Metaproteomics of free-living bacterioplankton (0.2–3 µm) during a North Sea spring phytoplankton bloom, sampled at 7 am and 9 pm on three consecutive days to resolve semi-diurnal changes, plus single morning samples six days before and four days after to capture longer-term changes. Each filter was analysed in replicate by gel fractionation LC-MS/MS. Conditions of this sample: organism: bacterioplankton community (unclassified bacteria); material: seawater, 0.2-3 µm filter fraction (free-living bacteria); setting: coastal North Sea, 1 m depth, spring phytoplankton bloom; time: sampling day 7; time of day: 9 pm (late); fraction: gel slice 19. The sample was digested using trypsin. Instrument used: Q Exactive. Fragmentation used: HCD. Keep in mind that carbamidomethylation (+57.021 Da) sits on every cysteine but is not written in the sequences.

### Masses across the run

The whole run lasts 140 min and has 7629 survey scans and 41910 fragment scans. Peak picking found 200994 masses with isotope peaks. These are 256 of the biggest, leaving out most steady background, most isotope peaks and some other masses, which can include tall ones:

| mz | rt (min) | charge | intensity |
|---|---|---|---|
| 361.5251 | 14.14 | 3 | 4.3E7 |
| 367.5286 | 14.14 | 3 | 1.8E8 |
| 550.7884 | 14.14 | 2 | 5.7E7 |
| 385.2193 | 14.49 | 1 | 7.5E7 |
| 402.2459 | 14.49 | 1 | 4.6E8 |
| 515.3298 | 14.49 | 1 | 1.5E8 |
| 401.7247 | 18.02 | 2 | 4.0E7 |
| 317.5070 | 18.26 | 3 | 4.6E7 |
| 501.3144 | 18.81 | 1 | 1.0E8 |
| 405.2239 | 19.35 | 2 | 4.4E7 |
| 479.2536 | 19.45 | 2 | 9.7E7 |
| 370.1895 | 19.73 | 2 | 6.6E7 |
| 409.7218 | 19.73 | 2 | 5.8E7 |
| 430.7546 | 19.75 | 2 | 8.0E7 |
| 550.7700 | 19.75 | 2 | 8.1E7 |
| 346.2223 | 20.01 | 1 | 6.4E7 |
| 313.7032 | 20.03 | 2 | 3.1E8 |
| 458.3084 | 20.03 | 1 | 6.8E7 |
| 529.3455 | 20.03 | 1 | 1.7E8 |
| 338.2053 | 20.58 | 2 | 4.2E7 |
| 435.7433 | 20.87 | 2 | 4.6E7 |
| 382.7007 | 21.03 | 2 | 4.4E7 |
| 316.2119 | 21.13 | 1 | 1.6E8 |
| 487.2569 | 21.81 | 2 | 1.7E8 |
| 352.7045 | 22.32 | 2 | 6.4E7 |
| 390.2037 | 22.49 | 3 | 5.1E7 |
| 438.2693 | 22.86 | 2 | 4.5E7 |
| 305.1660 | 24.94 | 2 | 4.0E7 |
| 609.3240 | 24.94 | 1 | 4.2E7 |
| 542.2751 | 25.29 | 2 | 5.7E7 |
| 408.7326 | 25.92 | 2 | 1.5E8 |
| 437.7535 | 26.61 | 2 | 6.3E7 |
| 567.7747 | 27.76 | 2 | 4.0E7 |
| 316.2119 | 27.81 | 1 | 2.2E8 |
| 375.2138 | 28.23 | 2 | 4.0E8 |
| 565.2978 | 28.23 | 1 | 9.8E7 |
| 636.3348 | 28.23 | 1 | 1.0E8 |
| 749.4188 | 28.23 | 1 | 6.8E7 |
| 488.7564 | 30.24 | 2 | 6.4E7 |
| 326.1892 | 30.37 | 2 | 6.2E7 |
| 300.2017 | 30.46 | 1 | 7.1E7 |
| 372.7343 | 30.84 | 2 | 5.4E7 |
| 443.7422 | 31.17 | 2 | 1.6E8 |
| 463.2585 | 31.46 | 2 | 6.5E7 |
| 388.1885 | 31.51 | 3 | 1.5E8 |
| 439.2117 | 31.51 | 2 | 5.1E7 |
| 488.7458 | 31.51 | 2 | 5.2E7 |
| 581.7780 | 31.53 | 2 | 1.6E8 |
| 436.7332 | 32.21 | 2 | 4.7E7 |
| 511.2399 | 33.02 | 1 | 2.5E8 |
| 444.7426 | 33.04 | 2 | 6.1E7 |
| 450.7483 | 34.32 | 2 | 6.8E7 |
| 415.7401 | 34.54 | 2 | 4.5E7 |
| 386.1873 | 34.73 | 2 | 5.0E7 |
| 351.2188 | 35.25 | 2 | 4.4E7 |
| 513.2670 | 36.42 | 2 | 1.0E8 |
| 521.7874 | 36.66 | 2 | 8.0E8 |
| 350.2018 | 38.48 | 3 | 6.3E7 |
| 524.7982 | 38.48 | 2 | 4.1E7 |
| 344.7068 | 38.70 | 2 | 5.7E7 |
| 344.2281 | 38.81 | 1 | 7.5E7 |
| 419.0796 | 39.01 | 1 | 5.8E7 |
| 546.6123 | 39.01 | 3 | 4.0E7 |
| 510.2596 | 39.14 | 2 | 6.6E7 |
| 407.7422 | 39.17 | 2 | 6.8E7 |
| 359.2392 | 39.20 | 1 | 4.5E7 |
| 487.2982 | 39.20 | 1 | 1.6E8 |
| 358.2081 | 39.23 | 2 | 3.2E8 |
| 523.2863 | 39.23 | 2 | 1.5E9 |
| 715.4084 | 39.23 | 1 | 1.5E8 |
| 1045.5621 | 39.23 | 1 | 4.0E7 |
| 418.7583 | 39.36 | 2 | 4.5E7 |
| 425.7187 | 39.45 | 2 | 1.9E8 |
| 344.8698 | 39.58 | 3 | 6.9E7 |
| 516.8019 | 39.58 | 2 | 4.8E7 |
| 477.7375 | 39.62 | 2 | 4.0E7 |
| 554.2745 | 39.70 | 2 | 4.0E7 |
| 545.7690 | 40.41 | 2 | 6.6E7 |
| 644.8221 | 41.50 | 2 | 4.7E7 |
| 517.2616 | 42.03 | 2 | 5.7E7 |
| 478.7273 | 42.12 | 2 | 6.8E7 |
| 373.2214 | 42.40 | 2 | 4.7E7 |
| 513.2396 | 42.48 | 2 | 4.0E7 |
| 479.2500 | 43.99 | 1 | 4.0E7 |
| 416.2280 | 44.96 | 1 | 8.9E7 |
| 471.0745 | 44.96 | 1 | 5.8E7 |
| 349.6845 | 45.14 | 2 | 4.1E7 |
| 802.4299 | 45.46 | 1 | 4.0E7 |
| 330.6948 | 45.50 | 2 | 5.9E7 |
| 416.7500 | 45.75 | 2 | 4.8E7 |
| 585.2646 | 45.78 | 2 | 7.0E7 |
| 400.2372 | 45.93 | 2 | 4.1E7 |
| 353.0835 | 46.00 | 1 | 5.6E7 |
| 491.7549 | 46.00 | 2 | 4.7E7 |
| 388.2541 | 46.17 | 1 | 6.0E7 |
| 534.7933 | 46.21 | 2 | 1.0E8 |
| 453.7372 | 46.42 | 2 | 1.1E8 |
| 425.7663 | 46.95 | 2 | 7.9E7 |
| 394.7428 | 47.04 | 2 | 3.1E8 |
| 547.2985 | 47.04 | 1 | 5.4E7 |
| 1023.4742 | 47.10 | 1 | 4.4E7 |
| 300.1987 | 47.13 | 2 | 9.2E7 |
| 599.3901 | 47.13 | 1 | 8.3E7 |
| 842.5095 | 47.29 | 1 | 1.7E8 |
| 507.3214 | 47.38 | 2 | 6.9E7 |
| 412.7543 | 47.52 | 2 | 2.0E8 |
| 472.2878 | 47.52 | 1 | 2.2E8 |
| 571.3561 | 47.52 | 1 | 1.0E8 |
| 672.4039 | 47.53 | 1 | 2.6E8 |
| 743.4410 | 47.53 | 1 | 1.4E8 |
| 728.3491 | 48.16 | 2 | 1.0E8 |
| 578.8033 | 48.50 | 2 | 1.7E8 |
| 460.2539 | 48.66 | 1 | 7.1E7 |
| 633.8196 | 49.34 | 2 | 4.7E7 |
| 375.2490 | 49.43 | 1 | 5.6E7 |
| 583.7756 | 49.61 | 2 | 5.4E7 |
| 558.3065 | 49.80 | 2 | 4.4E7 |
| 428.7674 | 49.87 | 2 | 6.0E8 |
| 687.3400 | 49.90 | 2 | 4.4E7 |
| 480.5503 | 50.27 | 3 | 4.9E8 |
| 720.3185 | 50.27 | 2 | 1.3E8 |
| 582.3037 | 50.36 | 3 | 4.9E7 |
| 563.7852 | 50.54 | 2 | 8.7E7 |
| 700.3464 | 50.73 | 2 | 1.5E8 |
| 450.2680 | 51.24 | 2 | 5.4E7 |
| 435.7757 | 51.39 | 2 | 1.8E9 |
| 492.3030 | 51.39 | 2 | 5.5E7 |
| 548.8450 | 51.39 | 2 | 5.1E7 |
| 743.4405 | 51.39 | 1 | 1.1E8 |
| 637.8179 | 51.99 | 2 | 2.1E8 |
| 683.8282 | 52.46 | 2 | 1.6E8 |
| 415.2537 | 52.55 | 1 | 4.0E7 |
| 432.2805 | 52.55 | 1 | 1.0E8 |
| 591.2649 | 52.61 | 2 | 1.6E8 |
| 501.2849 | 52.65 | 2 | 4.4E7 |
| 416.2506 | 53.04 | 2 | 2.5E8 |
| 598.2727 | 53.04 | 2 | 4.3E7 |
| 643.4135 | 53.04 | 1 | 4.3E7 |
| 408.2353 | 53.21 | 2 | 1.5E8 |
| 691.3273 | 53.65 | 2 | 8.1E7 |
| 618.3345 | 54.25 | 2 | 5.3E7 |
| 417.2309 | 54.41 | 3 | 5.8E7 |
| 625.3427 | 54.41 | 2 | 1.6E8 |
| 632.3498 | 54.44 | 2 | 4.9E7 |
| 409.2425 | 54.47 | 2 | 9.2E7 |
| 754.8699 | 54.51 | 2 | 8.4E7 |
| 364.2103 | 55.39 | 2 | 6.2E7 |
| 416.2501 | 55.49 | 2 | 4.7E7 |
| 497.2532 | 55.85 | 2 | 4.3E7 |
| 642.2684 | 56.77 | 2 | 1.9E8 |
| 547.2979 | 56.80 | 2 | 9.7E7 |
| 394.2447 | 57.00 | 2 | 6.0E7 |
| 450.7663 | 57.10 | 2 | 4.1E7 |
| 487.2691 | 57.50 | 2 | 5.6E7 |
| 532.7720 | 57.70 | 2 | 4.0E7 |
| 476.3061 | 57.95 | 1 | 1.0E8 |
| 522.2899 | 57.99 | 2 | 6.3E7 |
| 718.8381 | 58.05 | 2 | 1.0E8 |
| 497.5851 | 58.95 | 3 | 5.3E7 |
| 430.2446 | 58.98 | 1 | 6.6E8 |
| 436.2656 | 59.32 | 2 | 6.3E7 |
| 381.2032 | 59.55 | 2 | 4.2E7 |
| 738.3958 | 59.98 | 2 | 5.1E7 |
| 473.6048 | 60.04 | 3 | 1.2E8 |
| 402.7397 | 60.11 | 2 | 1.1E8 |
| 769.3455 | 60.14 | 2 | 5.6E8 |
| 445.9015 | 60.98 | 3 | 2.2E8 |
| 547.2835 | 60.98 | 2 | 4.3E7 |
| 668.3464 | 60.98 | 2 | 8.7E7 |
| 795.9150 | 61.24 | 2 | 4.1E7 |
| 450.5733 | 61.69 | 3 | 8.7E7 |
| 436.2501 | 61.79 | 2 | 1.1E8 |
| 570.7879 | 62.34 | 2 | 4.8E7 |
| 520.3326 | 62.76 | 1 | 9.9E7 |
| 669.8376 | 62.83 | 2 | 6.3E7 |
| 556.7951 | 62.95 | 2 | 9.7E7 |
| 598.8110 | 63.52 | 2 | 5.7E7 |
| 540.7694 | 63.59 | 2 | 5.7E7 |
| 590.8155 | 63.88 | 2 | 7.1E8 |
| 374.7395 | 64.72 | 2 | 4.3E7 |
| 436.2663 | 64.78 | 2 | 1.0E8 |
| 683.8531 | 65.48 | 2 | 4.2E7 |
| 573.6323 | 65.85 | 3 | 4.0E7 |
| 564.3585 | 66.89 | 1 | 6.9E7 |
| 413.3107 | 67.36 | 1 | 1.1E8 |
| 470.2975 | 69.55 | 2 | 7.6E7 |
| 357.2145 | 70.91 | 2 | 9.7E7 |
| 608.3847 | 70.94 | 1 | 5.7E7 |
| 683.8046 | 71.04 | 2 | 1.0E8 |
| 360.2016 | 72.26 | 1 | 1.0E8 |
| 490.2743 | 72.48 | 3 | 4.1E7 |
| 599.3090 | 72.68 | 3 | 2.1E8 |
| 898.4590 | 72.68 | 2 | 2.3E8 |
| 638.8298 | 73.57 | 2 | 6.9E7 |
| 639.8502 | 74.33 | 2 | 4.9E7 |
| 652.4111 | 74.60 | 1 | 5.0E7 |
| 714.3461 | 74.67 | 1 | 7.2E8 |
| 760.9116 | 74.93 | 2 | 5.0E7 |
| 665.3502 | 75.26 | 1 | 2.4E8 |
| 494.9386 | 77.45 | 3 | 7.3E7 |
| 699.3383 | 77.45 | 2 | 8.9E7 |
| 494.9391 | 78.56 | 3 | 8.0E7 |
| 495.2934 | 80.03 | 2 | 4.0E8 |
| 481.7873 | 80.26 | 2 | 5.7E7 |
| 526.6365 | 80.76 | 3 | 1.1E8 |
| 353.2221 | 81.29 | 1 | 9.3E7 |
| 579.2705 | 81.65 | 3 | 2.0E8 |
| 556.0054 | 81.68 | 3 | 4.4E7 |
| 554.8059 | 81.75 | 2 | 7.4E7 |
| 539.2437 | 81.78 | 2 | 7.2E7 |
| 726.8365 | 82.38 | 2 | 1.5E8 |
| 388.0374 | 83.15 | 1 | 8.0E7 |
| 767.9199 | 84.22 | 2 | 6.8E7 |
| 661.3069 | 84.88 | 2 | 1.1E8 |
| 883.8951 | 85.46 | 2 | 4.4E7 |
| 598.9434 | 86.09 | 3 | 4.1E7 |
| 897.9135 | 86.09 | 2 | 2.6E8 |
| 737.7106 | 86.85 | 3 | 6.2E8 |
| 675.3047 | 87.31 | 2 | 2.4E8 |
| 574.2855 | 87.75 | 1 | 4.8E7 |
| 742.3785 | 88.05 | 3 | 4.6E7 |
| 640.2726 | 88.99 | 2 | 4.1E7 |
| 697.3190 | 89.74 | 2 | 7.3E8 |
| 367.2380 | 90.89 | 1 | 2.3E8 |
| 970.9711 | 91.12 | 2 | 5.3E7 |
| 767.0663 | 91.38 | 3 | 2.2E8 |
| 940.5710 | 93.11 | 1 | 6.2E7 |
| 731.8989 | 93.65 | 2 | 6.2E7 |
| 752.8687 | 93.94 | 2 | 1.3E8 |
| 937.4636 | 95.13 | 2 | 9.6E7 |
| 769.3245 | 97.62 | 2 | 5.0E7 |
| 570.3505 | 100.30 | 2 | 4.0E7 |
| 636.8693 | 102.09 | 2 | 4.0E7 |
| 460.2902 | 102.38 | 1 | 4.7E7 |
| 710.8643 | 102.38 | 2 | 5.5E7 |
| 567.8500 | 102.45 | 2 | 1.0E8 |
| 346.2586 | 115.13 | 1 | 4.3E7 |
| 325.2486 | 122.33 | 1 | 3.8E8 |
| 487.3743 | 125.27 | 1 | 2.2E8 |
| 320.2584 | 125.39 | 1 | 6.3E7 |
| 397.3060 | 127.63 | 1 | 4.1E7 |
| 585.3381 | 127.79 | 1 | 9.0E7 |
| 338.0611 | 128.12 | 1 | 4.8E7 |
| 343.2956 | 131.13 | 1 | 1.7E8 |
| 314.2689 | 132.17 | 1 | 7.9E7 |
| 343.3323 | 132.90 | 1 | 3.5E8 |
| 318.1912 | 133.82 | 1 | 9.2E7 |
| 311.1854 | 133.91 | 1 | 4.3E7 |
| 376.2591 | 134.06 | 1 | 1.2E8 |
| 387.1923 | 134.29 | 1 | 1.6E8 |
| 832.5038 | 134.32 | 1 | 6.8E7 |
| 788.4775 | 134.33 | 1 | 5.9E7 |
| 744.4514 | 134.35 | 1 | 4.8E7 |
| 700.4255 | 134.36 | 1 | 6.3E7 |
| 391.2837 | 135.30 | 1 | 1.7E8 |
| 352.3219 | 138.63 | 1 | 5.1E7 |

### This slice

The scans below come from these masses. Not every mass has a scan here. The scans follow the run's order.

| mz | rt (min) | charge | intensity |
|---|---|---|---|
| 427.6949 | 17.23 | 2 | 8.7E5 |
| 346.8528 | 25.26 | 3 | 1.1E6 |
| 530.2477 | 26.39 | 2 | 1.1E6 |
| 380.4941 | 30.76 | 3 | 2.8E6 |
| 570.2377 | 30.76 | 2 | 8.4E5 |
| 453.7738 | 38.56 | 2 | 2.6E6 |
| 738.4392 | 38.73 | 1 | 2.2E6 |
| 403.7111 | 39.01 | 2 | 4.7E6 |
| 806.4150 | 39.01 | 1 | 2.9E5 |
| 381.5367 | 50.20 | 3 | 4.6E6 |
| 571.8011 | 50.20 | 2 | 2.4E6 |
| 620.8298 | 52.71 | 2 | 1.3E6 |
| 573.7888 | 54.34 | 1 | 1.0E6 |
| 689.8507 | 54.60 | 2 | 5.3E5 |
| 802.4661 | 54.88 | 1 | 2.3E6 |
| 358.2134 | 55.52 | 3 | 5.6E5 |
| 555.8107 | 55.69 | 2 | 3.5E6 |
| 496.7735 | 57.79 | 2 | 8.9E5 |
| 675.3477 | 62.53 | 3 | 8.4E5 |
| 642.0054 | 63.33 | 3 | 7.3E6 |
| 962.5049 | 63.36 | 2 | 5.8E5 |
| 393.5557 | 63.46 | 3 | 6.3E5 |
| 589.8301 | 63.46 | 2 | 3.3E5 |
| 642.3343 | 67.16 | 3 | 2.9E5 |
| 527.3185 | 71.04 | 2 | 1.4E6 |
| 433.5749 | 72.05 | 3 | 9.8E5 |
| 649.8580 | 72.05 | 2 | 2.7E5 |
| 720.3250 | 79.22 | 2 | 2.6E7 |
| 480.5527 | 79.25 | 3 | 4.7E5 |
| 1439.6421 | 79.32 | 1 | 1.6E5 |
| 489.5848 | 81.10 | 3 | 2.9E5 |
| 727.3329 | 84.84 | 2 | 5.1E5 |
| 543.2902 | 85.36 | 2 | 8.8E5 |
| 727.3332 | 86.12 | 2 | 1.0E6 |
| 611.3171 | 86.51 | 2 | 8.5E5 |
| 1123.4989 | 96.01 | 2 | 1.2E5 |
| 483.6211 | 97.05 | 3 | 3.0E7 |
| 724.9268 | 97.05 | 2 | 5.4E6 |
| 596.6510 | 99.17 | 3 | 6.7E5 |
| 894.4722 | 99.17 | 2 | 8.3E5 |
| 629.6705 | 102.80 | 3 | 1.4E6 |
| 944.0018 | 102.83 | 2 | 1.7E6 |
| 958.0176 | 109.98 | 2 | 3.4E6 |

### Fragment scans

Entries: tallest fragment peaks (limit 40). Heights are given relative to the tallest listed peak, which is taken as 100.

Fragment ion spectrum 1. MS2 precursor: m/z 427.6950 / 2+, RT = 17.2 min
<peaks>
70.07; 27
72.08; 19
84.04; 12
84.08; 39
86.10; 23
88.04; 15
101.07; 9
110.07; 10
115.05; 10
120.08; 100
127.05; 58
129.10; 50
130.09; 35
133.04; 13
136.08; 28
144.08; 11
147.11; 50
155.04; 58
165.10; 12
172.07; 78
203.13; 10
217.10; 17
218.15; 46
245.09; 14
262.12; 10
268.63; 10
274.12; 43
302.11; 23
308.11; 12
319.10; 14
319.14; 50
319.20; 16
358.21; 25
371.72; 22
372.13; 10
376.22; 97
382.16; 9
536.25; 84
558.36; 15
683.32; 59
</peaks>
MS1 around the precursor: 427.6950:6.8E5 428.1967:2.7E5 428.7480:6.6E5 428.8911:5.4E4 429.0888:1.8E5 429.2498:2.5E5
Match: GNFCGTAK, 0.99
Ion assignments:
84.08	immonium K-NH3
120.08	immonium F
129.10	y1-H2O
130.09	y1-NH3
133.04	immonium C(cam)
144.08	a2
147.11	y1
155.04	b2-NH3
172.07	b2
218.15	y2
262.12	int NF
268.63	y5^2+
302.11	b3-NH3
308.11	int FC
319.10	int CGT
319.14	b3
319.20	y3
358.21	y4-H2O
376.22	y4
536.25	y5
683.32	y6

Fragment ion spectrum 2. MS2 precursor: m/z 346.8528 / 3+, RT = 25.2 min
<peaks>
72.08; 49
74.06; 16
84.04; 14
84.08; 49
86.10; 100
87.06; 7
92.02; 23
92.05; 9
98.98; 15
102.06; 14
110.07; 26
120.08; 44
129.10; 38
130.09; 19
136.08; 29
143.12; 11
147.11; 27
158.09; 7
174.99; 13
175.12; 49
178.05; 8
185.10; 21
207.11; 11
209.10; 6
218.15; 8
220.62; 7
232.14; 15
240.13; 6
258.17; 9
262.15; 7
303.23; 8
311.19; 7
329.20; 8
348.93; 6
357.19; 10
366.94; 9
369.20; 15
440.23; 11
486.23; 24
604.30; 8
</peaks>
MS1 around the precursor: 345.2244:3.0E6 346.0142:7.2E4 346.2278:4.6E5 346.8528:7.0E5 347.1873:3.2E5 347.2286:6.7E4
Match: REAELAHGR, 0.99
Ion assignments:
84.04	immonium E-H2O
86.10	immonium L/I
102.06	immonium E
110.07	immonium H
158.09	y1-NH3
175.12	y1
185.10	y3^2+
220.62	y4^2+
232.14	y2
357.19	b3
369.20	y3
440.23	y4
486.23	b4

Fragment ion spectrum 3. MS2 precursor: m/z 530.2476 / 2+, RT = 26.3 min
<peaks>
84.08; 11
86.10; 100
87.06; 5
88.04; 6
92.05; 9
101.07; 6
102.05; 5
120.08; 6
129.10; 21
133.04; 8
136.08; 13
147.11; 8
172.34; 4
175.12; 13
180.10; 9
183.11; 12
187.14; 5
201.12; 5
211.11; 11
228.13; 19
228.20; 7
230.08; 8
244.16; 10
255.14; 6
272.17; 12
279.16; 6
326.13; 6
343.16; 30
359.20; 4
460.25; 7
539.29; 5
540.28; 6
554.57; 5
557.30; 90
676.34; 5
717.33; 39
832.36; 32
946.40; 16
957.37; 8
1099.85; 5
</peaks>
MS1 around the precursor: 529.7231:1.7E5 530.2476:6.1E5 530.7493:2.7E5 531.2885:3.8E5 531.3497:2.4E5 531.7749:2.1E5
Match: LNN[+0.9840]CPTSPR, 0.99
Ion assignments:
86.10	immonium L/I
87.06	immonium N
133.04	immonium C(cam)
175.12	y1
211.11	b2-NH3
228.13	b2
230.08	int NN[+0.9840]
255.14	y2-NH3
272.17	y2
279.16	y5^2+
326.13	b3-NH3
343.16	b3
359.20	y3
460.25	y4
539.29	y5-H2O
540.28	y5-NH3
557.30	y5
717.33	y6
832.36	y7
946.40	y8

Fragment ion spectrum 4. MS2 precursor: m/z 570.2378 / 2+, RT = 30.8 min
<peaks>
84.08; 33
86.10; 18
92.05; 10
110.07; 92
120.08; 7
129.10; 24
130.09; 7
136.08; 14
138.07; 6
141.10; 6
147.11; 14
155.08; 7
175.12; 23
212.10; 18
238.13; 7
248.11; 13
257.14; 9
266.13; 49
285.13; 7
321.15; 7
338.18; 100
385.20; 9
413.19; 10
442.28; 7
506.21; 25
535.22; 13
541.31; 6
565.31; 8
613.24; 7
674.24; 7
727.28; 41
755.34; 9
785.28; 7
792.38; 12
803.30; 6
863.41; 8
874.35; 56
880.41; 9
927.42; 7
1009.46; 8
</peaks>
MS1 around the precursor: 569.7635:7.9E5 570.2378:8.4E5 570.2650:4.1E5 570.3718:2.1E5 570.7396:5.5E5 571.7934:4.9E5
Match: AGHFNCDYR, 0.99
Ion assignments:
110.07	immonium H
120.08	immonium F
136.08	immonium Y
175.12	y1
238.13	a3
248.11	b3-H2O
257.14	int HF-CO
266.13	b3
285.13	int HF
321.15	y2-NH3
338.18	y2
385.20	a4
413.19	b4
506.21	y7^2+
613.24	y4
727.28	y5
874.35	y6

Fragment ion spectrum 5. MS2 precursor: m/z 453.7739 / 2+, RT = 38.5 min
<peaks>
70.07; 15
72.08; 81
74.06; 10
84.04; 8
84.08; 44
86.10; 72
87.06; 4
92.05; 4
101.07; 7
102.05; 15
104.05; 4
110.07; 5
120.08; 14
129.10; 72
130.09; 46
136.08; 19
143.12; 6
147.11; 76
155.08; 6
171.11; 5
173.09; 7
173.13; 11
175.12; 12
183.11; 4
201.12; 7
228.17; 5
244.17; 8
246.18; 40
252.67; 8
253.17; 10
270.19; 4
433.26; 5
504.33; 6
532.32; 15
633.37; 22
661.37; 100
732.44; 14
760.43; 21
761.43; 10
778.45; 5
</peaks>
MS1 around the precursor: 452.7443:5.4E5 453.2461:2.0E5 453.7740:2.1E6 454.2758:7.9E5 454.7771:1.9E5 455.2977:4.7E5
Match: unidentified

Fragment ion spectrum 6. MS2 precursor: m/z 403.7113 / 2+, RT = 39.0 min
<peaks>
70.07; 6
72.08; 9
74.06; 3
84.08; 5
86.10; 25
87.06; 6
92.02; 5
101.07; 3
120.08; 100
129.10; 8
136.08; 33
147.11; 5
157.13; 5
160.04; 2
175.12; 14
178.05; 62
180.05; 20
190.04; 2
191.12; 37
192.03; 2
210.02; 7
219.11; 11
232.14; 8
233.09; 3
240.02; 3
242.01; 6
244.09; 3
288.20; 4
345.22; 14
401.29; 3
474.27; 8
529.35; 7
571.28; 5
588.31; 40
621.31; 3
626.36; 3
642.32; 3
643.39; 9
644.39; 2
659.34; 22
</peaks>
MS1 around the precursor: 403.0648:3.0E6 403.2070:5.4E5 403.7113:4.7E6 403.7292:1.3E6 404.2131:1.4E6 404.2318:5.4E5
Match: FANELGR, 0.95
Ion assignments:
86.10	immonium L/I
87.06	immonium N
120.08	immonium F
175.12	y1
191.12	a2
219.11	b2
232.14	y2
244.09	int NE
345.22	y3
474.27	y4
571.28	y5-NH3
588.31	y5
642.32	y6-NH3
659.34	y6

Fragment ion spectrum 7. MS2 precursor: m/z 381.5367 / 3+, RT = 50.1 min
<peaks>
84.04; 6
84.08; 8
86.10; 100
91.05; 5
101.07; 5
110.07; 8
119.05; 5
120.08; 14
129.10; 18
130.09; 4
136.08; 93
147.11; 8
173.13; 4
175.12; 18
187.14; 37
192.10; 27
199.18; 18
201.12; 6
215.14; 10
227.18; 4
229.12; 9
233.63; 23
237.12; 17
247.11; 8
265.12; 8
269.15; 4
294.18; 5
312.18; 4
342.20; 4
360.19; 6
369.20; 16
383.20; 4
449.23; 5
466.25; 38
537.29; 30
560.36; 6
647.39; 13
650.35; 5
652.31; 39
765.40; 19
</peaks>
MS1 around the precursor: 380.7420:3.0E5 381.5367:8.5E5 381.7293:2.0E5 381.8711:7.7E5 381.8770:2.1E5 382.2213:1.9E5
Match: YTIIDAPGHR, 0.99
Ion assignments:
86.10	immonium L/I
110.07	immonium H
136.08	immonium Y
175.12	y1
187.14	int TI-CO
199.18	int II-CO
201.12	int ID-CO
215.14	int TI
227.18	int II
229.12	int ID
233.63	y4^2+
237.12	a2
247.11	b2-H2O
265.12	b2
269.15	y5^2+
312.18	y2
342.20	int IID
360.19	b3-H2O
369.20	y3
383.20	y7^2+
449.23	y4-NH3
466.25	y4
537.29	y5
652.31	y6
765.40	y7

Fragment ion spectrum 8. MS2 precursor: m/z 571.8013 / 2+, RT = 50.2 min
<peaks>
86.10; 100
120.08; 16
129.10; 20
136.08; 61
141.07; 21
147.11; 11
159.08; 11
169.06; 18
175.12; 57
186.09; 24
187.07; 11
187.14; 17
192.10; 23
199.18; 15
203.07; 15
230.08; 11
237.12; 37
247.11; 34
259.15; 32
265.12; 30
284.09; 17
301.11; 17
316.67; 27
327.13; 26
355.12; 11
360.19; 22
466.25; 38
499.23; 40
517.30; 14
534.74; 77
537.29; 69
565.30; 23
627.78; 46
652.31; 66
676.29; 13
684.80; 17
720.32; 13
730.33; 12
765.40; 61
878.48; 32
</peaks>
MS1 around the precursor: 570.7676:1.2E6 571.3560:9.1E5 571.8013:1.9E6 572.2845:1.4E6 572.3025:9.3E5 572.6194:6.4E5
The same neutral mass as scan 7, at another charge and at about the same time. Shared peaks include that scan's b2, y1, y4, y5, y6 and y7.
Match: YTIIDAPGHR, 0.99
Ion assignments:
86.10	immonium L/I
136.08	immonium Y
159.08	int DA-CO
175.12	y1
187.07	int DA
237.12	a2
247.11	b2-H2O
265.12	b2
360.19	b3-H2O
466.25	y4
537.29	y5
652.31	y6
765.40	y7
878.48	y8

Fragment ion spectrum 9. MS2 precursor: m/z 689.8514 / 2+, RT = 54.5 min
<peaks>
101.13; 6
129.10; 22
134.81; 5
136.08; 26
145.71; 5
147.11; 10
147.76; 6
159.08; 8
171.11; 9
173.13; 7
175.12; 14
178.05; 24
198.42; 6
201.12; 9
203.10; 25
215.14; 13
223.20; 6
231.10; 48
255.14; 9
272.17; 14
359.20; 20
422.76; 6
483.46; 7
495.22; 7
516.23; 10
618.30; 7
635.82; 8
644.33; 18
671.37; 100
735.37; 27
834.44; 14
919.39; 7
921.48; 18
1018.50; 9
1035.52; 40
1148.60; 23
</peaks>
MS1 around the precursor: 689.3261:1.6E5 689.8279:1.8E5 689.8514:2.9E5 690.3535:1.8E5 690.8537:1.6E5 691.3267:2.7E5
Match: TEINSVNYVSPR, 0.99
Ion assignments:
136.08	immonium Y
175.12	y1
203.10	a2
231.10	b2
255.14	y2-NH3
272.17	y2
359.20	y3
644.33	b6
735.37	y6
921.48	y8
1035.52	y9
1148.60	y10

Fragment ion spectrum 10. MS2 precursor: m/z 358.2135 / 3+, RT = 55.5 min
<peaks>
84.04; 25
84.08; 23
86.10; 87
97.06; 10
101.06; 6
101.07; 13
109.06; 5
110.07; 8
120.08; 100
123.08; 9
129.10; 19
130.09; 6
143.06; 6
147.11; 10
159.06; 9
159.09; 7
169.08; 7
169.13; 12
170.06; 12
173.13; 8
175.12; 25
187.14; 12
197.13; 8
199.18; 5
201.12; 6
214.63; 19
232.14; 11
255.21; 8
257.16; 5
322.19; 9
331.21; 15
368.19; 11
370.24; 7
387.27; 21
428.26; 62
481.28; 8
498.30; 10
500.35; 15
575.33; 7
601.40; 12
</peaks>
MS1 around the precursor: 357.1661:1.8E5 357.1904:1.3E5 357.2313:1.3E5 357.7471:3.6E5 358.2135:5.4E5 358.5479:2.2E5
Match: KAGLQFPVGR, 0.99
Ion assignments:
84.04	immonium Q-NH3
84.08	immonium K-NH3
86.10	immonium L/I
101.07	immonium Q
120.08	b3-H2O^2+
169.13	int PV-CO
175.12	y1
197.13	int PV
214.63	y4^2+
232.14	y2
257.16	b3
331.21	y3
370.24	b4
428.26	y4
481.28	b5-NH3
498.30	b5
575.33	y5

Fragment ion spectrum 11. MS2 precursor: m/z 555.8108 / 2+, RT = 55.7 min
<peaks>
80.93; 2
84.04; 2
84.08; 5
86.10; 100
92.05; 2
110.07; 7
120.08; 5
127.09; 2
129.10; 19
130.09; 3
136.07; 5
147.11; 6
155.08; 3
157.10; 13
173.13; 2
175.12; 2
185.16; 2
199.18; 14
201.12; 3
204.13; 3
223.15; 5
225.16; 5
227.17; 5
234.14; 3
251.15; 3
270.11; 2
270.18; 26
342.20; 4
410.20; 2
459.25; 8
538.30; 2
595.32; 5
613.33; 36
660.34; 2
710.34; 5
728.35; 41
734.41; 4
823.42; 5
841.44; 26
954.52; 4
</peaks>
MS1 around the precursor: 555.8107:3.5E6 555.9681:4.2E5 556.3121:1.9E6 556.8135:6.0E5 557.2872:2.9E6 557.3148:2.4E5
Match: GVILDGPPGTGK, 0.99
Ion assignments:
84.08	immonium K-NH3
86.10	immonium L/I
127.09	int GP-CO
129.10	a2
130.09	y1-NH3
147.11	y1
155.08	int GP
157.10	b2
199.18	int IL-CO
204.13	y2
227.17	int IL
270.11	int DGP
270.18	b3
342.20	int ILD
410.20	int PPGTG
459.25	y5
538.30	y6-H2O
595.32	y7-H2O
613.33	y7
710.34	y8-H2O
728.35	y8
823.42	y9-H2O
841.44	y9
954.52	y10

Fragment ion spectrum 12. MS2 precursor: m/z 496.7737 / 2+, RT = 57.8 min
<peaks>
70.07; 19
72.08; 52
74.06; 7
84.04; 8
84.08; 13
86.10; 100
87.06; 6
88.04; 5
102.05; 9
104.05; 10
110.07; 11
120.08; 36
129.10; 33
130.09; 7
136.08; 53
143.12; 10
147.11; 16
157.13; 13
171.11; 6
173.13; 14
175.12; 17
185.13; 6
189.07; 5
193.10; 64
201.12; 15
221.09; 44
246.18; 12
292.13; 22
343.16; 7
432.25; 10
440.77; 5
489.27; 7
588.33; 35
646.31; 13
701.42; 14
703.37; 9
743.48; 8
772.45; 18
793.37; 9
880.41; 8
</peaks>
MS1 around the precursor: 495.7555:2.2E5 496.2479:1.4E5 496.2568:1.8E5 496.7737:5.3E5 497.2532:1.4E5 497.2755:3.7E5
Match: GYALGVGEVK, 0.99
Ion assignments:
72.08	immonium V
84.04	immonium E-H2O
84.08	immonium K-NH3
86.10	immonium L/I
102.05	immonium E
129.10	y1-H2O
130.09	y1-NH3
136.08	immonium Y
143.12	int LG-CO
147.11	y1
157.13	int AL-CO
171.11	int LG
185.13	int AL
193.10	a2
221.09	b2
246.18	y2
292.13	b3
343.16	int GVGE
432.25	y4
588.33	y6
701.42	y7
772.45	y8

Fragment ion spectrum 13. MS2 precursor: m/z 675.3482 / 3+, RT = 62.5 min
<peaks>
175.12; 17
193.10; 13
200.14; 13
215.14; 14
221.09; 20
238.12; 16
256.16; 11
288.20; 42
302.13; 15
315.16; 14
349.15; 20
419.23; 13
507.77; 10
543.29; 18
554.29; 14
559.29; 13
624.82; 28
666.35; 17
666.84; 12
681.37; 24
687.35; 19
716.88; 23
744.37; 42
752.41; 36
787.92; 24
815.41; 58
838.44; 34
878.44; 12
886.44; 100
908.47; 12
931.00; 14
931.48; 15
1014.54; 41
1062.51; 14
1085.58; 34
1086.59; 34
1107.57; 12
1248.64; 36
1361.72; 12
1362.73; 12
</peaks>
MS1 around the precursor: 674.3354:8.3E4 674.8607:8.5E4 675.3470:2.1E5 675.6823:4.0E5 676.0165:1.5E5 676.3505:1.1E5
Match: YGQTAAALYAKAAGQNAQAR, 0.99
Ion assignments:
175.12	y1
193.10	a2
200.14	int AK
221.09	b2
256.16	int AAL
315.16	int TAAA
349.15	b3
419.23	int AALY
507.77	y10^2+
543.29	y11^2+
559.29	y5
624.82	y12^2+
681.37	y13^2+
687.35	y6
716.88	y14^2+
744.37	y7
752.41	y15^2+
787.92	y16^2+
815.41	y8
838.44	y17^2+
886.44	y9
1014.54	y10
1085.58	y11
1248.64	y12
1361.72	y13
1362.73	y13 isotope

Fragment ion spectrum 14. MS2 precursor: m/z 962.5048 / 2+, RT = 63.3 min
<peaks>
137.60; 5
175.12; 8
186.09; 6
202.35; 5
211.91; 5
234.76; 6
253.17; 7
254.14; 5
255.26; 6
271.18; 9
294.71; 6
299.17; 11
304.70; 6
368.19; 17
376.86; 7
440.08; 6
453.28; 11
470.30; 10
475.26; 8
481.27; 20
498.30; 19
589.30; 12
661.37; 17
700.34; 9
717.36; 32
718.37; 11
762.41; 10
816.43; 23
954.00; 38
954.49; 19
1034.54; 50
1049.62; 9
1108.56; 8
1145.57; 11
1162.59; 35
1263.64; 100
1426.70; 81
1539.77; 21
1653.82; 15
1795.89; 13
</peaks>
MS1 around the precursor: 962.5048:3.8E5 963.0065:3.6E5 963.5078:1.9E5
Match: KAANLYTQAFVQNTQAR, 0.99
Ion assignments:
175.12	y1
186.09	int AN
253.17	b3-H2O
271.18	b3
299.17	int ANL
368.19	b4-NH3
470.30	a5
475.26	y4
481.27	b5-NH3
498.30	b5
589.30	y5
661.37	b6
700.34	y6-NH3
717.36	y6
762.41	b7
816.43	y7
954.00	precursor-NH3^2+
1034.54	y9
1108.56	b10
1145.57	y10-NH3
1162.59	y10
1263.64	y11
1426.70	y12
1539.77	y13
1653.82	y14
1795.89	y16

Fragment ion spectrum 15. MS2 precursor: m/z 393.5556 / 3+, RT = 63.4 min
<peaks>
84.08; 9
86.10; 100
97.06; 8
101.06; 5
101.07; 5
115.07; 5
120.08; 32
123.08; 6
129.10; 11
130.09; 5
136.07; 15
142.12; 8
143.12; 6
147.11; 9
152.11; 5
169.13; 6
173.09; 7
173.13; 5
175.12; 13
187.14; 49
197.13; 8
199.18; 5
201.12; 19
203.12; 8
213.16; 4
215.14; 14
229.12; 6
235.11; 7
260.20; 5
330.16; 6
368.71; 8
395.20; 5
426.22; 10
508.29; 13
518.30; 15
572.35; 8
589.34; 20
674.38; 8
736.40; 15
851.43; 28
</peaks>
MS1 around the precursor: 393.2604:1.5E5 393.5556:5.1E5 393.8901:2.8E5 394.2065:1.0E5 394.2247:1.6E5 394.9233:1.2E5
Match: LTLDFATNKR, 0.99
Ion assignments:
84.08	immonium K-NH3
86.10	immonium L/I
120.08	immonium F
173.09	int AT
175.12	y1
187.14	a2
197.13	b2-H2O
201.12	int LD-CO
215.14	b2
229.12	int LD
330.16	int TLD
368.71	y6^2+
426.22	y7^2+
518.30	y4
589.34	y5
736.40	y6
851.43	y7

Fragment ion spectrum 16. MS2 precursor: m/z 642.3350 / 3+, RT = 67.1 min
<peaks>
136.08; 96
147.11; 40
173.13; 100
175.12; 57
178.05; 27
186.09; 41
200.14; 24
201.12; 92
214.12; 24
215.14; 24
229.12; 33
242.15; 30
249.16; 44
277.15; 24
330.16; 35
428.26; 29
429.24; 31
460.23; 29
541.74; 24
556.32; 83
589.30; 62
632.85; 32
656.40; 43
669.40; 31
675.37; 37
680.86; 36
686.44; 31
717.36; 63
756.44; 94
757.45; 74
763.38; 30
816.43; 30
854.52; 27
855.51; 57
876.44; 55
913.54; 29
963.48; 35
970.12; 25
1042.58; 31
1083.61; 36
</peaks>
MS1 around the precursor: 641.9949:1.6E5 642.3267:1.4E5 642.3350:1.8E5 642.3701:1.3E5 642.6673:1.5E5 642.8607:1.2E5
Match: KAAN[+0.9840]LYTQAFVQNTQAR, 0.40; or KAANLYTQ[+0.9840]AFVQNTQAR, 0.20
Ion assignments (first sequence):
136.08	immonium Y
175.12	y1
200.14	b2
589.30	y5
717.36	y6
816.43	y7
963.48	y8

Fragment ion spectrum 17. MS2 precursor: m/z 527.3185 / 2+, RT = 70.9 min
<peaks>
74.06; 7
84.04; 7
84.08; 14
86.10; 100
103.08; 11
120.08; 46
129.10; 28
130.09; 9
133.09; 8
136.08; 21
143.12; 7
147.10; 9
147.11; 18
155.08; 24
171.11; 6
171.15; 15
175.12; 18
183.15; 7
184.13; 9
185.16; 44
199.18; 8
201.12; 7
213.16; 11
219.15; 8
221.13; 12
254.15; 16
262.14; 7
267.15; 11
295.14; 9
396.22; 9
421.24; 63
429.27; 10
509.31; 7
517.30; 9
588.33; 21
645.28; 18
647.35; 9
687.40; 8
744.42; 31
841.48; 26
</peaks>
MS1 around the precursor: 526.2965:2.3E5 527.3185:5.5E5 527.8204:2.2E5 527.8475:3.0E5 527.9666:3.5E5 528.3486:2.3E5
Match: VLPGVAALADK, 0.99
Ion assignments:
84.08	immonium K-NH3
86.10	immonium L/I
129.10	y1-H2O
130.09	y1-NH3
143.12	int VA-CO
147.11	y1
155.08	int PG
171.11	int VA
185.16	a2
213.16	b2
254.15	int PGV
262.14	y2
396.22	int PGVAA
421.24	y9^2+
509.31	int PGVAAL
517.30	y5
588.33	y6
687.40	y7
744.42	y8
841.48	y9

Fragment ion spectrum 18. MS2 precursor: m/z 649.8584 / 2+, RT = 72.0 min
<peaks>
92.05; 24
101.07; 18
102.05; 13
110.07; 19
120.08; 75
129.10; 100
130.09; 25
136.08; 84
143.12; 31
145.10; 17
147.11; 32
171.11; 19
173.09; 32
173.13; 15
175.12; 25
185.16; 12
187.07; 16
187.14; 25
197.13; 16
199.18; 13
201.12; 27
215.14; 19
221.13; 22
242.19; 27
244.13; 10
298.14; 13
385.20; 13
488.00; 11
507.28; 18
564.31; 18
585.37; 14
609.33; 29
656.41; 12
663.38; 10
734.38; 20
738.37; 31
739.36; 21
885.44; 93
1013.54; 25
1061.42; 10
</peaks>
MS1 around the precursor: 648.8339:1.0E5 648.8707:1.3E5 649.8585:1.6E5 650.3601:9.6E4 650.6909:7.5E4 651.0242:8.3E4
Match: TALKFEGYLTR, 0.99
Ion assignments:
102.05	immonium E
120.08	immonium F
136.08	immonium Y
145.10	a2
173.09	b2
175.12	y1
187.07	int EG
187.14	int LT-CO
197.13	int LT-H2O
215.14	int LT
242.19	int LK
507.28	y8^2+
609.33	y5
738.37	y6
885.44	y7
1013.54	y8

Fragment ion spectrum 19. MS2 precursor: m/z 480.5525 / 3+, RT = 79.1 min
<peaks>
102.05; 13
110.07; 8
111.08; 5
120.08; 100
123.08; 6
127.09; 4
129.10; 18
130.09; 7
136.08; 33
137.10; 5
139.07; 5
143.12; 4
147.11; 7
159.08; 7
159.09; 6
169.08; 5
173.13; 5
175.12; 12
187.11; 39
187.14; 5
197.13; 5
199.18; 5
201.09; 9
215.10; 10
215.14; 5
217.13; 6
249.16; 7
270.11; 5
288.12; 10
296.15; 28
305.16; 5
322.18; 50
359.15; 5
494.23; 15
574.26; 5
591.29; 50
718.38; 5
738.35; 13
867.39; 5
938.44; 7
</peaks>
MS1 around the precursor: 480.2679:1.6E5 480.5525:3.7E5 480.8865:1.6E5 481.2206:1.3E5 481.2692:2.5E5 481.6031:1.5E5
Match: DVTGEAEFPGDFR, 0.99
Ion assignments:
102.05	immonium E
120.08	immonium F
159.08	int TG
175.12	y1
187.11	a2
201.09	int EA
215.10	b2
270.11	int PGD
288.12	int TGE
296.15	y5^2+
305.16	y2-NH3
322.18	y2
359.15	int TGEA
494.23	y4
574.26	y5-NH3
591.29	y5
738.35	y6
867.39	y7
938.44	y8

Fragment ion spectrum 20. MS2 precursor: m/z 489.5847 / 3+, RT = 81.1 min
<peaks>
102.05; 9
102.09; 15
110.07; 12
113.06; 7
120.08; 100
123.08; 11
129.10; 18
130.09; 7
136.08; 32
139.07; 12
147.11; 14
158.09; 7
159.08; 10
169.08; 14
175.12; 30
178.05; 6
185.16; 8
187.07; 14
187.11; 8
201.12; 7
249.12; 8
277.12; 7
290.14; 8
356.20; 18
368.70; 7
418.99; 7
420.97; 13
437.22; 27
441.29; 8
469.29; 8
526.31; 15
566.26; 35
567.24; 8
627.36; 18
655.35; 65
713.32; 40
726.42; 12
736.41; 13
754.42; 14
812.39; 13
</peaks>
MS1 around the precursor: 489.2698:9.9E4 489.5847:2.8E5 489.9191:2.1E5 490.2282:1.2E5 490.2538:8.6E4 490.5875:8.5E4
Match: RAQLGEVFEFDR, 0.99
Ion assignments:
102.05	immonium E
120.08	immonium F
158.09	y1-NH3
159.08	int GE-CO
175.12	y1
187.07	int GE
249.12	int FE-CO
277.12	int FE
290.14	y2
356.20	b3
368.70	b7-H2O^2+
437.22	y3
441.29	a4
469.29	b4
526.31	b5
566.26	y4
627.36	a6
655.35	b6
713.32	y5
726.42	a7
736.41	b7-H2O
754.42	b7
812.39	y6

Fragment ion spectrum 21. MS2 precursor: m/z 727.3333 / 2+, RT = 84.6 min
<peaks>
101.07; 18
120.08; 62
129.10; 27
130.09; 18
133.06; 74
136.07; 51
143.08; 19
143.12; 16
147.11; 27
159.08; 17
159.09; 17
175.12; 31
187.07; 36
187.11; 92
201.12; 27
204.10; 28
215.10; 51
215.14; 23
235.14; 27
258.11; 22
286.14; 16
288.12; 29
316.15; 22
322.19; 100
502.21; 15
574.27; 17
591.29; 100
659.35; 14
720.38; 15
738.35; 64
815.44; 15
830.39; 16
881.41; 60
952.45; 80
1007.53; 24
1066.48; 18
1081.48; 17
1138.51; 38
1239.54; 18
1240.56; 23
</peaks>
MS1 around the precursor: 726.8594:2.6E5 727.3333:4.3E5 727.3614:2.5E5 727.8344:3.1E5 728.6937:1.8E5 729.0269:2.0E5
Against scan 19, the neutral mass is about 14.02 Da heavier. The peaks in common include that scan's b2, y1, y2, y5 and y6. Shifted by that mass: that scan's y7 to 881.41, y8 to 952.45.
Match: DVTGEAE[+14.0157]FPGDFR, 0.90
Ion assignments:
120.08	immonium F
159.08	int TG
175.12	y1
187.07	int GE
187.11	a2
201.12	int VT
215.10	b2
258.11	int GEA
288.12	int TGE
316.15	b3
322.19	y2
502.21	b5
574.27	y5-NH3
591.29	y5
738.35	y6
881.41	y7
952.45	y8
1081.48	y9
1138.51	y10
1239.54	y11

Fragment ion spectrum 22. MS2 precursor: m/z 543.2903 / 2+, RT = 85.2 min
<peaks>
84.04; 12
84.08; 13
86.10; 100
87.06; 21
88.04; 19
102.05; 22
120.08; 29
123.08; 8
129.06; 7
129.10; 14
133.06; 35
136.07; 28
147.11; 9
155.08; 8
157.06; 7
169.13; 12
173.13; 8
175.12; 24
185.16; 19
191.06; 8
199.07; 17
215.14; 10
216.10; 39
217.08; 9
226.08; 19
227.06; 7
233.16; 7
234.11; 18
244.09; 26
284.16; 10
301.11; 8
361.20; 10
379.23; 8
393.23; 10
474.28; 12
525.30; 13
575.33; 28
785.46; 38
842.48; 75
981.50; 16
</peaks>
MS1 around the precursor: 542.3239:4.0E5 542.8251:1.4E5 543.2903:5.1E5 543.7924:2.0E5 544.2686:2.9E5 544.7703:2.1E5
Match: NEGPLTLWR, 0.99
Ion assignments:
84.04	immonium E-H2O
86.10	immonium L/I
87.06	a1
102.05	immonium E
155.08	int GP
175.12	y1
215.14	int LT
216.10	a2
226.08	b2-H2O
227.06	b2-NH3
244.09	b2
301.11	b3
361.20	y2
393.23	y6^2+
474.28	y3
575.33	y4
785.46	y6
842.48	y7

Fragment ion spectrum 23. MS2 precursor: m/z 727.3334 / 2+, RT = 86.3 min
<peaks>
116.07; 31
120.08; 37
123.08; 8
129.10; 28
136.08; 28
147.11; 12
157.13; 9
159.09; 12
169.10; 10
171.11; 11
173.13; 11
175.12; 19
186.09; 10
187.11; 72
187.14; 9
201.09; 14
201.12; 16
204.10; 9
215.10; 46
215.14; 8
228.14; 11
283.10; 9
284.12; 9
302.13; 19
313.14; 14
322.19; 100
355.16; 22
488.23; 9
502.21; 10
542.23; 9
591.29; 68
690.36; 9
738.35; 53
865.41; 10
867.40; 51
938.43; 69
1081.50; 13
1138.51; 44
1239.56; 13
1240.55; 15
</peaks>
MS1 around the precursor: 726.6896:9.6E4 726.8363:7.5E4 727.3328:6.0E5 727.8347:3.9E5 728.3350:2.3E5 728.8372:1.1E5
Same precursor as scan 21, but 2 min later. A modification may sit on another residue here, which would move the fragments between the two sites. The peaks in common include that scan's b2, y1, y2, y5, y6, y9, y10 and y11.
Match: DVTGE[+14.0157]AEFPGDFR, 0.90
Ion assignments:
120.08	immonium F
173.13	int VT-CO
175.12	y1
187.11	a2
201.09	int GE[+14.0157]
201.12	int VT
215.10	b2
284.12	int TGE[+14.0157]-H2O
302.13	int TGE[+14.0157]
322.19	y2
355.16	b4-H2O
591.29	y5
738.35	y6
867.40	y7
938.43	y8
1081.50	y9
1138.51	y10
1239.56	y11
1240.55	y11 isotope

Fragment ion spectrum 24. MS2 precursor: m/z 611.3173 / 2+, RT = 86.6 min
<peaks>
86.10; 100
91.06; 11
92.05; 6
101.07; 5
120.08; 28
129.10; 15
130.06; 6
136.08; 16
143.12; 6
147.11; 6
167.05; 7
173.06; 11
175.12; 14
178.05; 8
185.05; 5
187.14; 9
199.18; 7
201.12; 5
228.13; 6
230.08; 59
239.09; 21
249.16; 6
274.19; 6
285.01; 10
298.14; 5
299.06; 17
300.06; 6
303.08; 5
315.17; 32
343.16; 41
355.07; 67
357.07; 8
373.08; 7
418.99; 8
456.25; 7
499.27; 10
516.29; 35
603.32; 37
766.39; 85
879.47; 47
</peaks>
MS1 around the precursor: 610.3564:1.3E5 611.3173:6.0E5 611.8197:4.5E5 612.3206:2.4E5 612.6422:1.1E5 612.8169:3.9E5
Match: DGGLLYSPPFR, 0.99
Ion assignments:
86.10	immonium L/I
120.08	immonium F
136.08	immonium Y
173.06	b2
175.12	y1
228.13	int GGL
230.08	b3
315.17	a4
343.16	b4
456.25	b5
499.27	y4-NH3
516.29	y4
603.32	y5
766.39	y6
879.47	y7

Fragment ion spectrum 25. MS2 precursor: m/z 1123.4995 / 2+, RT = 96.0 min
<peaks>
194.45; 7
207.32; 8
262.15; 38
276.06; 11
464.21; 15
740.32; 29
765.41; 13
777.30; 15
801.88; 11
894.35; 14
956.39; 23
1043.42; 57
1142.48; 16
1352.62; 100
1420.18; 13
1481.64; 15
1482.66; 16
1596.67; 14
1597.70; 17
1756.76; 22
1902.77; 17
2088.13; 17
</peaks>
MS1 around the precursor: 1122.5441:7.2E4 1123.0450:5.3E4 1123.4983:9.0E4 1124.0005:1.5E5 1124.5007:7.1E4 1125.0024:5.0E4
Match: GVLGYCDEPLVSTDFESDSR, 0.90
Ion assignments:
262.15	y2
276.06	int CD
464.21	y4
740.32	y6
894.35	b8
956.39	y8
1043.42	y9
1142.48	y10
1352.62	y12
1481.64	y13
1482.66	y13 isotope
1596.67	y14
1756.76	y15
1902.77	y16-NH3

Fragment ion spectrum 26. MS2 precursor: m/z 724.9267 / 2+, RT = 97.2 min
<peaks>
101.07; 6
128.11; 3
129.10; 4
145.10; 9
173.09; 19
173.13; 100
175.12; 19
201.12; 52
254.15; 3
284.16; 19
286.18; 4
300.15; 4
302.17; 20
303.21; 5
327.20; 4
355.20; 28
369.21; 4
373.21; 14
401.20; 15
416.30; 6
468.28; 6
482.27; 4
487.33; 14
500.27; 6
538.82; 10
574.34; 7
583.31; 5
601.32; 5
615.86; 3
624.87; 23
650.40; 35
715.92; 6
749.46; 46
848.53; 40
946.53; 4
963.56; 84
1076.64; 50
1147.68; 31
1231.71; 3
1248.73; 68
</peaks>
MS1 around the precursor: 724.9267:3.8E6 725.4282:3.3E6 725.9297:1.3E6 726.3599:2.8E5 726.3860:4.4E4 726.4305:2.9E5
Match: TVTALDVVYALKR, 0.99
Ion assignments:
145.10	int TA-CO
173.09	int TA
173.13	a2
175.12	y1
201.12	b2
284.16	b3-H2O
286.18	int TAL
300.15	int ALD
302.17	b3
303.21	y2
355.20	b4-H2O
373.21	b4
401.20	int TALD
416.30	y3
468.28	b5-H2O
487.33	y4
538.82	y9^2+
574.34	y10^2+
583.31	b6-H2O
601.32	b6
615.86	y11-H2O^2+
624.87	y11^2+
650.40	y5
715.92	precursor-H2O^2+
749.46	y6
848.53	y7
946.53	y8-NH3
963.56	y8
1076.64	y9
1147.68	y10
1231.71	y11-NH3
1248.73	y11

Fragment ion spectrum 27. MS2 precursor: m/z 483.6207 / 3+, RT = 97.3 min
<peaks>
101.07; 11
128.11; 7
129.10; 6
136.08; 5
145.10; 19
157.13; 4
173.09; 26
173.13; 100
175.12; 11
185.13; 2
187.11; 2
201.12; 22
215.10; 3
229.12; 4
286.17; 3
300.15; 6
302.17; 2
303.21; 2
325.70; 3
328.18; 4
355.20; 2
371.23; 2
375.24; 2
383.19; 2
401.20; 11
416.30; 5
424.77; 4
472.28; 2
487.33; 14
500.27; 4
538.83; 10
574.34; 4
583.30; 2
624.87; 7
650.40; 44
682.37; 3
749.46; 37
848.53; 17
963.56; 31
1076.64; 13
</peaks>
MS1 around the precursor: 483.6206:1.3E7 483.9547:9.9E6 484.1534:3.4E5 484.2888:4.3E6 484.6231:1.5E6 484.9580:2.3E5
The same neutral mass as scan 26, at another charge and at about the same time. The peaks in common include that scan's y5, y6, y7, y8, y9, y9^2+, y10^2+ and y11^2+.
Match: TVTALDVVYALKR, 0.99
Ion assignments:
136.08	immonium Y
145.10	int TA-CO
157.13	int AL-CO
173.09	int TA
173.13	a2
175.12	y1
185.13	int AL
187.11	int DV-CO
201.12	b2
215.10	int DV
229.12	int LD
286.17	int TAL
300.15	int ALD
302.17	b3
303.21	y2
325.70	y5^2+
328.18	int LDV
355.20	b4-H2O
375.24	y6^2+
401.20	int TALD
416.30	y3
424.77	y7^2+
487.33	y4
538.83	y9^2+
574.34	y10^2+
583.30	b6-H2O
624.87	y11^2+
650.40	y5
682.37	b7-H2O
749.46	y6
848.53	y7
963.56	y8
1076.64	y9

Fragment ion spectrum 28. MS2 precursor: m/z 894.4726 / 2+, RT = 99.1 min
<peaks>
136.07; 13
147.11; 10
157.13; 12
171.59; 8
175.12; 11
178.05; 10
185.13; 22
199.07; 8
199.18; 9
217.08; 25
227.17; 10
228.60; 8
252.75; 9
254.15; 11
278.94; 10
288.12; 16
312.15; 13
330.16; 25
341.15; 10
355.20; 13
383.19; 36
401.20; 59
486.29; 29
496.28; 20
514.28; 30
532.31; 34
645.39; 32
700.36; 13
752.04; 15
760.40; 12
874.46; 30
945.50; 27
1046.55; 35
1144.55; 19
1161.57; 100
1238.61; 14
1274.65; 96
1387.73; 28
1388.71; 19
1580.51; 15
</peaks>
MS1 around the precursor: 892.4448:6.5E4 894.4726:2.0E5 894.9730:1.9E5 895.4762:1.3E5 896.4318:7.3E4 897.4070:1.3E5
Match: LASEIIDTANDIGNTIK, 0.99
Ion assignments:
147.11	y1
157.13	a2
185.13	b2
199.07	int SE-H2O
199.18	int II-CO
217.08	int SE
227.17	int II
254.15	b3-H2O
288.12	int ASE
312.15	int SEI-H2O
330.16	int SEI
383.19	b4-H2O
401.20	b4
486.29	a5
496.28	b5-H2O
514.28	b5
532.31	y5
645.39	y6
874.46	y8
945.50	y9
1046.55	y10
1144.55	y11-NH3
1161.57	y11
1238.61	b12-H2O
1274.65	y12
1387.73	y13

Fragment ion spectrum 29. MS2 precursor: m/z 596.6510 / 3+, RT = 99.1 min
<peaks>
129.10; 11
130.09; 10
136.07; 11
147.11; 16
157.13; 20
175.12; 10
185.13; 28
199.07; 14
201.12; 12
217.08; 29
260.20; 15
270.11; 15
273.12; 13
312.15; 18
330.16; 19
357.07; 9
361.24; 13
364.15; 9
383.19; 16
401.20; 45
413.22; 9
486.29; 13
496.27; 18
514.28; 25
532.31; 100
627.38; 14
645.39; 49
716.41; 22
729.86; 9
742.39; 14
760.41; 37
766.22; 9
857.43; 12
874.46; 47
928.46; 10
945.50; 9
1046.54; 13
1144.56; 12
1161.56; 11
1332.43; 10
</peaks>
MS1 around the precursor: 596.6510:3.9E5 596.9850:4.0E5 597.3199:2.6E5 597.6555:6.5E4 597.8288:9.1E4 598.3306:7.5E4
The same neutral mass as scan 28, in a different charge state and at about the same time. The peaks in common include scan 28's b5, y1, y5, y6, y8, y9, y10 and y11.
Match: LASEIIDTANDIGNTIK, 0.99
Ion assignments:
129.10	y1-H2O
130.09	y1-NH3
147.11	y1
157.13	a2
185.13	b2
199.07	int SE-H2O
217.08	int SE
260.20	y2
273.12	int GNT
312.15	int SEI-H2O
330.16	int SEI
361.24	y3
383.19	b4-H2O
401.20	b4
486.29	a5
496.27	b5-H2O
514.28	b5
532.31	y5
645.39	y6
742.39	b7
760.41	y7
857.43	y8-NH3
874.46	y8
945.50	y9
1046.54	y10
1161.56	y11

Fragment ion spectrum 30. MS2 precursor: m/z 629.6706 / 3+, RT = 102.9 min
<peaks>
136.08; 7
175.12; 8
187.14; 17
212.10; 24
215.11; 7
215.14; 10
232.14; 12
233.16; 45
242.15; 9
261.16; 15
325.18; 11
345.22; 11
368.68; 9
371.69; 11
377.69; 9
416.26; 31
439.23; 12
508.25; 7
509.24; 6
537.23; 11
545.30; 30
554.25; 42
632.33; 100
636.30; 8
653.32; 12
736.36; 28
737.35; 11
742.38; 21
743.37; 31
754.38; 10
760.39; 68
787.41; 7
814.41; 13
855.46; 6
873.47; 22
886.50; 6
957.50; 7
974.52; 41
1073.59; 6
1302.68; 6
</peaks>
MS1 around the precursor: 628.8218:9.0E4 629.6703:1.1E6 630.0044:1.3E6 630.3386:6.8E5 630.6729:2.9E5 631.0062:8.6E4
Match: FLPNLNDVTLQSEALGR, 0.99
Ion assignments:
175.12	y1
187.14	int TL-CO
212.10	int PN
215.11	y2-NH3
215.14	int TL
232.14	y2
233.16	a2
242.15	int LQ
261.16	b2
325.18	int LPN
345.22	y3
371.69	y7-H2O^2+
416.26	y4
439.23	int PNLN
545.30	y5
554.25	int PNLND
632.33	y6
653.32	int PNLNDV
742.38	y7-H2O
743.37	y7-NH3
760.39	y7
814.41	b7
855.46	y8-H2O
873.47	y8
957.50	y9-NH3
974.52	y9
1073.59	y10

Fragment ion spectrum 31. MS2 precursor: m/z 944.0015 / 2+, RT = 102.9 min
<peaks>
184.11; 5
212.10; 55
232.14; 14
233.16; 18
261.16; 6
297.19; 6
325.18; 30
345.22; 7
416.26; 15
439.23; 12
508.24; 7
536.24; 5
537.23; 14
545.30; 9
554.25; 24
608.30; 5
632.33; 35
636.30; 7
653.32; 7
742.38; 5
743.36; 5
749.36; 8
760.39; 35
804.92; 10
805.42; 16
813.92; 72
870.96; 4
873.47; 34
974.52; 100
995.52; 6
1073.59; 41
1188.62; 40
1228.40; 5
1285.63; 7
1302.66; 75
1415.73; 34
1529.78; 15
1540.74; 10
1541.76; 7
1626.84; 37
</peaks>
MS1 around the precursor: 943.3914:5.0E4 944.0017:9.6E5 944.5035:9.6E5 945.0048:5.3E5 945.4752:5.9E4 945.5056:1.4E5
Same neutral mass as scan 30, in a different charge state and at about the same time. The peaks in common include that scan's y3, y4, y5, y6, y7, y8, y9 and y10.
Match: FLPNLNDVTLQSEALGR, 0.99
Ion assignments:
184.11	int PN-CO
212.10	int PN
232.14	y2
233.16	a2
261.16	b2
325.18	int LPN
345.22	y3
416.26	y4
439.23	int PNLN
545.30	y5
554.25	int PNLND
632.33	y6
653.32	int PNLNDV
742.38	y7-H2O
743.36	y7-NH3
760.39	y7
804.92	y15-H2O^2+
805.42	y15-NH3^2+
813.92	y15^2+
873.47	y8
974.52	y9
1073.59	y10
1188.62	y11
1285.63	y12-NH3
1302.66	y12
1415.73	y13
1529.78	y14
1626.84	y15

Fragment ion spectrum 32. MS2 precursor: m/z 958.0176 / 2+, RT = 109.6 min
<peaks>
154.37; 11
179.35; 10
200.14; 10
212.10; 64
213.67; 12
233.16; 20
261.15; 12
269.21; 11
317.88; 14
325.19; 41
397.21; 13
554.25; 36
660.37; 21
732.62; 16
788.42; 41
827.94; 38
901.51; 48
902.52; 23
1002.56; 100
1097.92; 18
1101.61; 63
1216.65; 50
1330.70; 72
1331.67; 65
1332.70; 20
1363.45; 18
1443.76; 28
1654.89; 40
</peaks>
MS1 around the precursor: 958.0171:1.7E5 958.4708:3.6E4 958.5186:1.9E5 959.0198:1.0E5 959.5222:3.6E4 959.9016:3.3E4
Compared with scan 30, this peptide measures about 28.03 Da heavier. The peaks in common include that scan's b2. Moved by the same mass: that scan's y6 to 660.37, y7 to 788.42, y8 to 901.51, y9 to 1002.56, y10 to 1101.61.
Match: FLPNLNDVTLQSE[+14.0157]ALGR[+14.0157], 0.85
Ion assignments:
212.10	int PN
233.16	a2
261.15	b2
325.19	int LPN
554.25	int PNLND
660.37	y6
788.42	y7
827.94	y15^2+
901.51	y8
1002.56	y9
1101.61	y10
1216.65	y11
1330.70	y12
1443.76	y13
1654.89	y15

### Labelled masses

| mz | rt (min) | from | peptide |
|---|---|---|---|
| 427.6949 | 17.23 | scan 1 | GNFCGTAK |
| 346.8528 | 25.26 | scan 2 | REAELAHGR |
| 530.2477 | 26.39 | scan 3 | LNN[+0.9840]CPTSPR |
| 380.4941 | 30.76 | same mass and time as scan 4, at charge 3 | AGHFNCDYR |
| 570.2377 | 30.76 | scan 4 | AGHFNCDYR |
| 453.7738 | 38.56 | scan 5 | unassigned |
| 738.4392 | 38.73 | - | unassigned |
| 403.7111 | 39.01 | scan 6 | FANELGR |
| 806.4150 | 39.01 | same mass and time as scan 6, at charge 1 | FANELGR |
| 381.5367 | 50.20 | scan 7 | YTIIDAPGHR |
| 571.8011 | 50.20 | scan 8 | YTIIDAPGHR |
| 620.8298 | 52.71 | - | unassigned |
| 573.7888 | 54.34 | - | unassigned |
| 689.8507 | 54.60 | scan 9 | TEINSVNYVSPR |
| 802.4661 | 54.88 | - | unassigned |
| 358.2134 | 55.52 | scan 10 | KAGLQFPVGR |
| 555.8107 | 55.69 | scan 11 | GVILDGPPGTGK |
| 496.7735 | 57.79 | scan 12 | GYALGVGEVK |
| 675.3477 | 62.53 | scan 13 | YGQTAAALYAKAAGQNAQAR |
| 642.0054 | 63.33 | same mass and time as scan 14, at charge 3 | KAANLYTQAFVQNTQAR |
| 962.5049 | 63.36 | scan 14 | KAANLYTQAFVQNTQAR |
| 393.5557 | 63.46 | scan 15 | LTLDFATNKR |
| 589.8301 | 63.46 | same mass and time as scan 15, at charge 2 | LTLDFATNKR |
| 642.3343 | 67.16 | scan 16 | KAAN[+0.9840]LYTQAFVQNTQAR (only a guess) |
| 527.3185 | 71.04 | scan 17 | VLPGVAALADK |
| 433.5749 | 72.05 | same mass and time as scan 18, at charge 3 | TALKFEGYLTR |
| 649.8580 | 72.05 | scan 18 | TALKFEGYLTR |
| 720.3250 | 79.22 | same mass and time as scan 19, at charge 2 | DVTGEAEFPGDFR |
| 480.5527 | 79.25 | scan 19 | DVTGEAEFPGDFR |
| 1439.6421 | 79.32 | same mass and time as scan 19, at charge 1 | DVTGEAEFPGDFR |
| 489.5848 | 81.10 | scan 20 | RAQLGEVFEFDR |
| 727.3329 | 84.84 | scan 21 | DVTGEAE[+14.0157]FPGDFR |
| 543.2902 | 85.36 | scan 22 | NEGPLTLWR |
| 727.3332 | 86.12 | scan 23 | DVTGE[+14.0157]AEFPGDFR |
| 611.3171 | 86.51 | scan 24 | DGGLLYSPPFR |
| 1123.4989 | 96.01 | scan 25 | GVLGYCDEPLVSTDFESDSR |
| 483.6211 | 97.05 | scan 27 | TVTALDVVYALKR |
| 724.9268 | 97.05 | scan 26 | TVTALDVVYALKR |
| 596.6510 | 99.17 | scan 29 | LASEIIDTANDIGNTIK |
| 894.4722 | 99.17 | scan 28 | LASEIIDTANDIGNTIK |
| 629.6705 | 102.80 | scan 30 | FLPNLNDVTLQSEALGR |
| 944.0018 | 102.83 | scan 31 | FLPNLNDVTLQSEALGR |
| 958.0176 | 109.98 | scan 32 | FLPNLNDVTLQSE[+14.0157]ALGR[+14.0157] |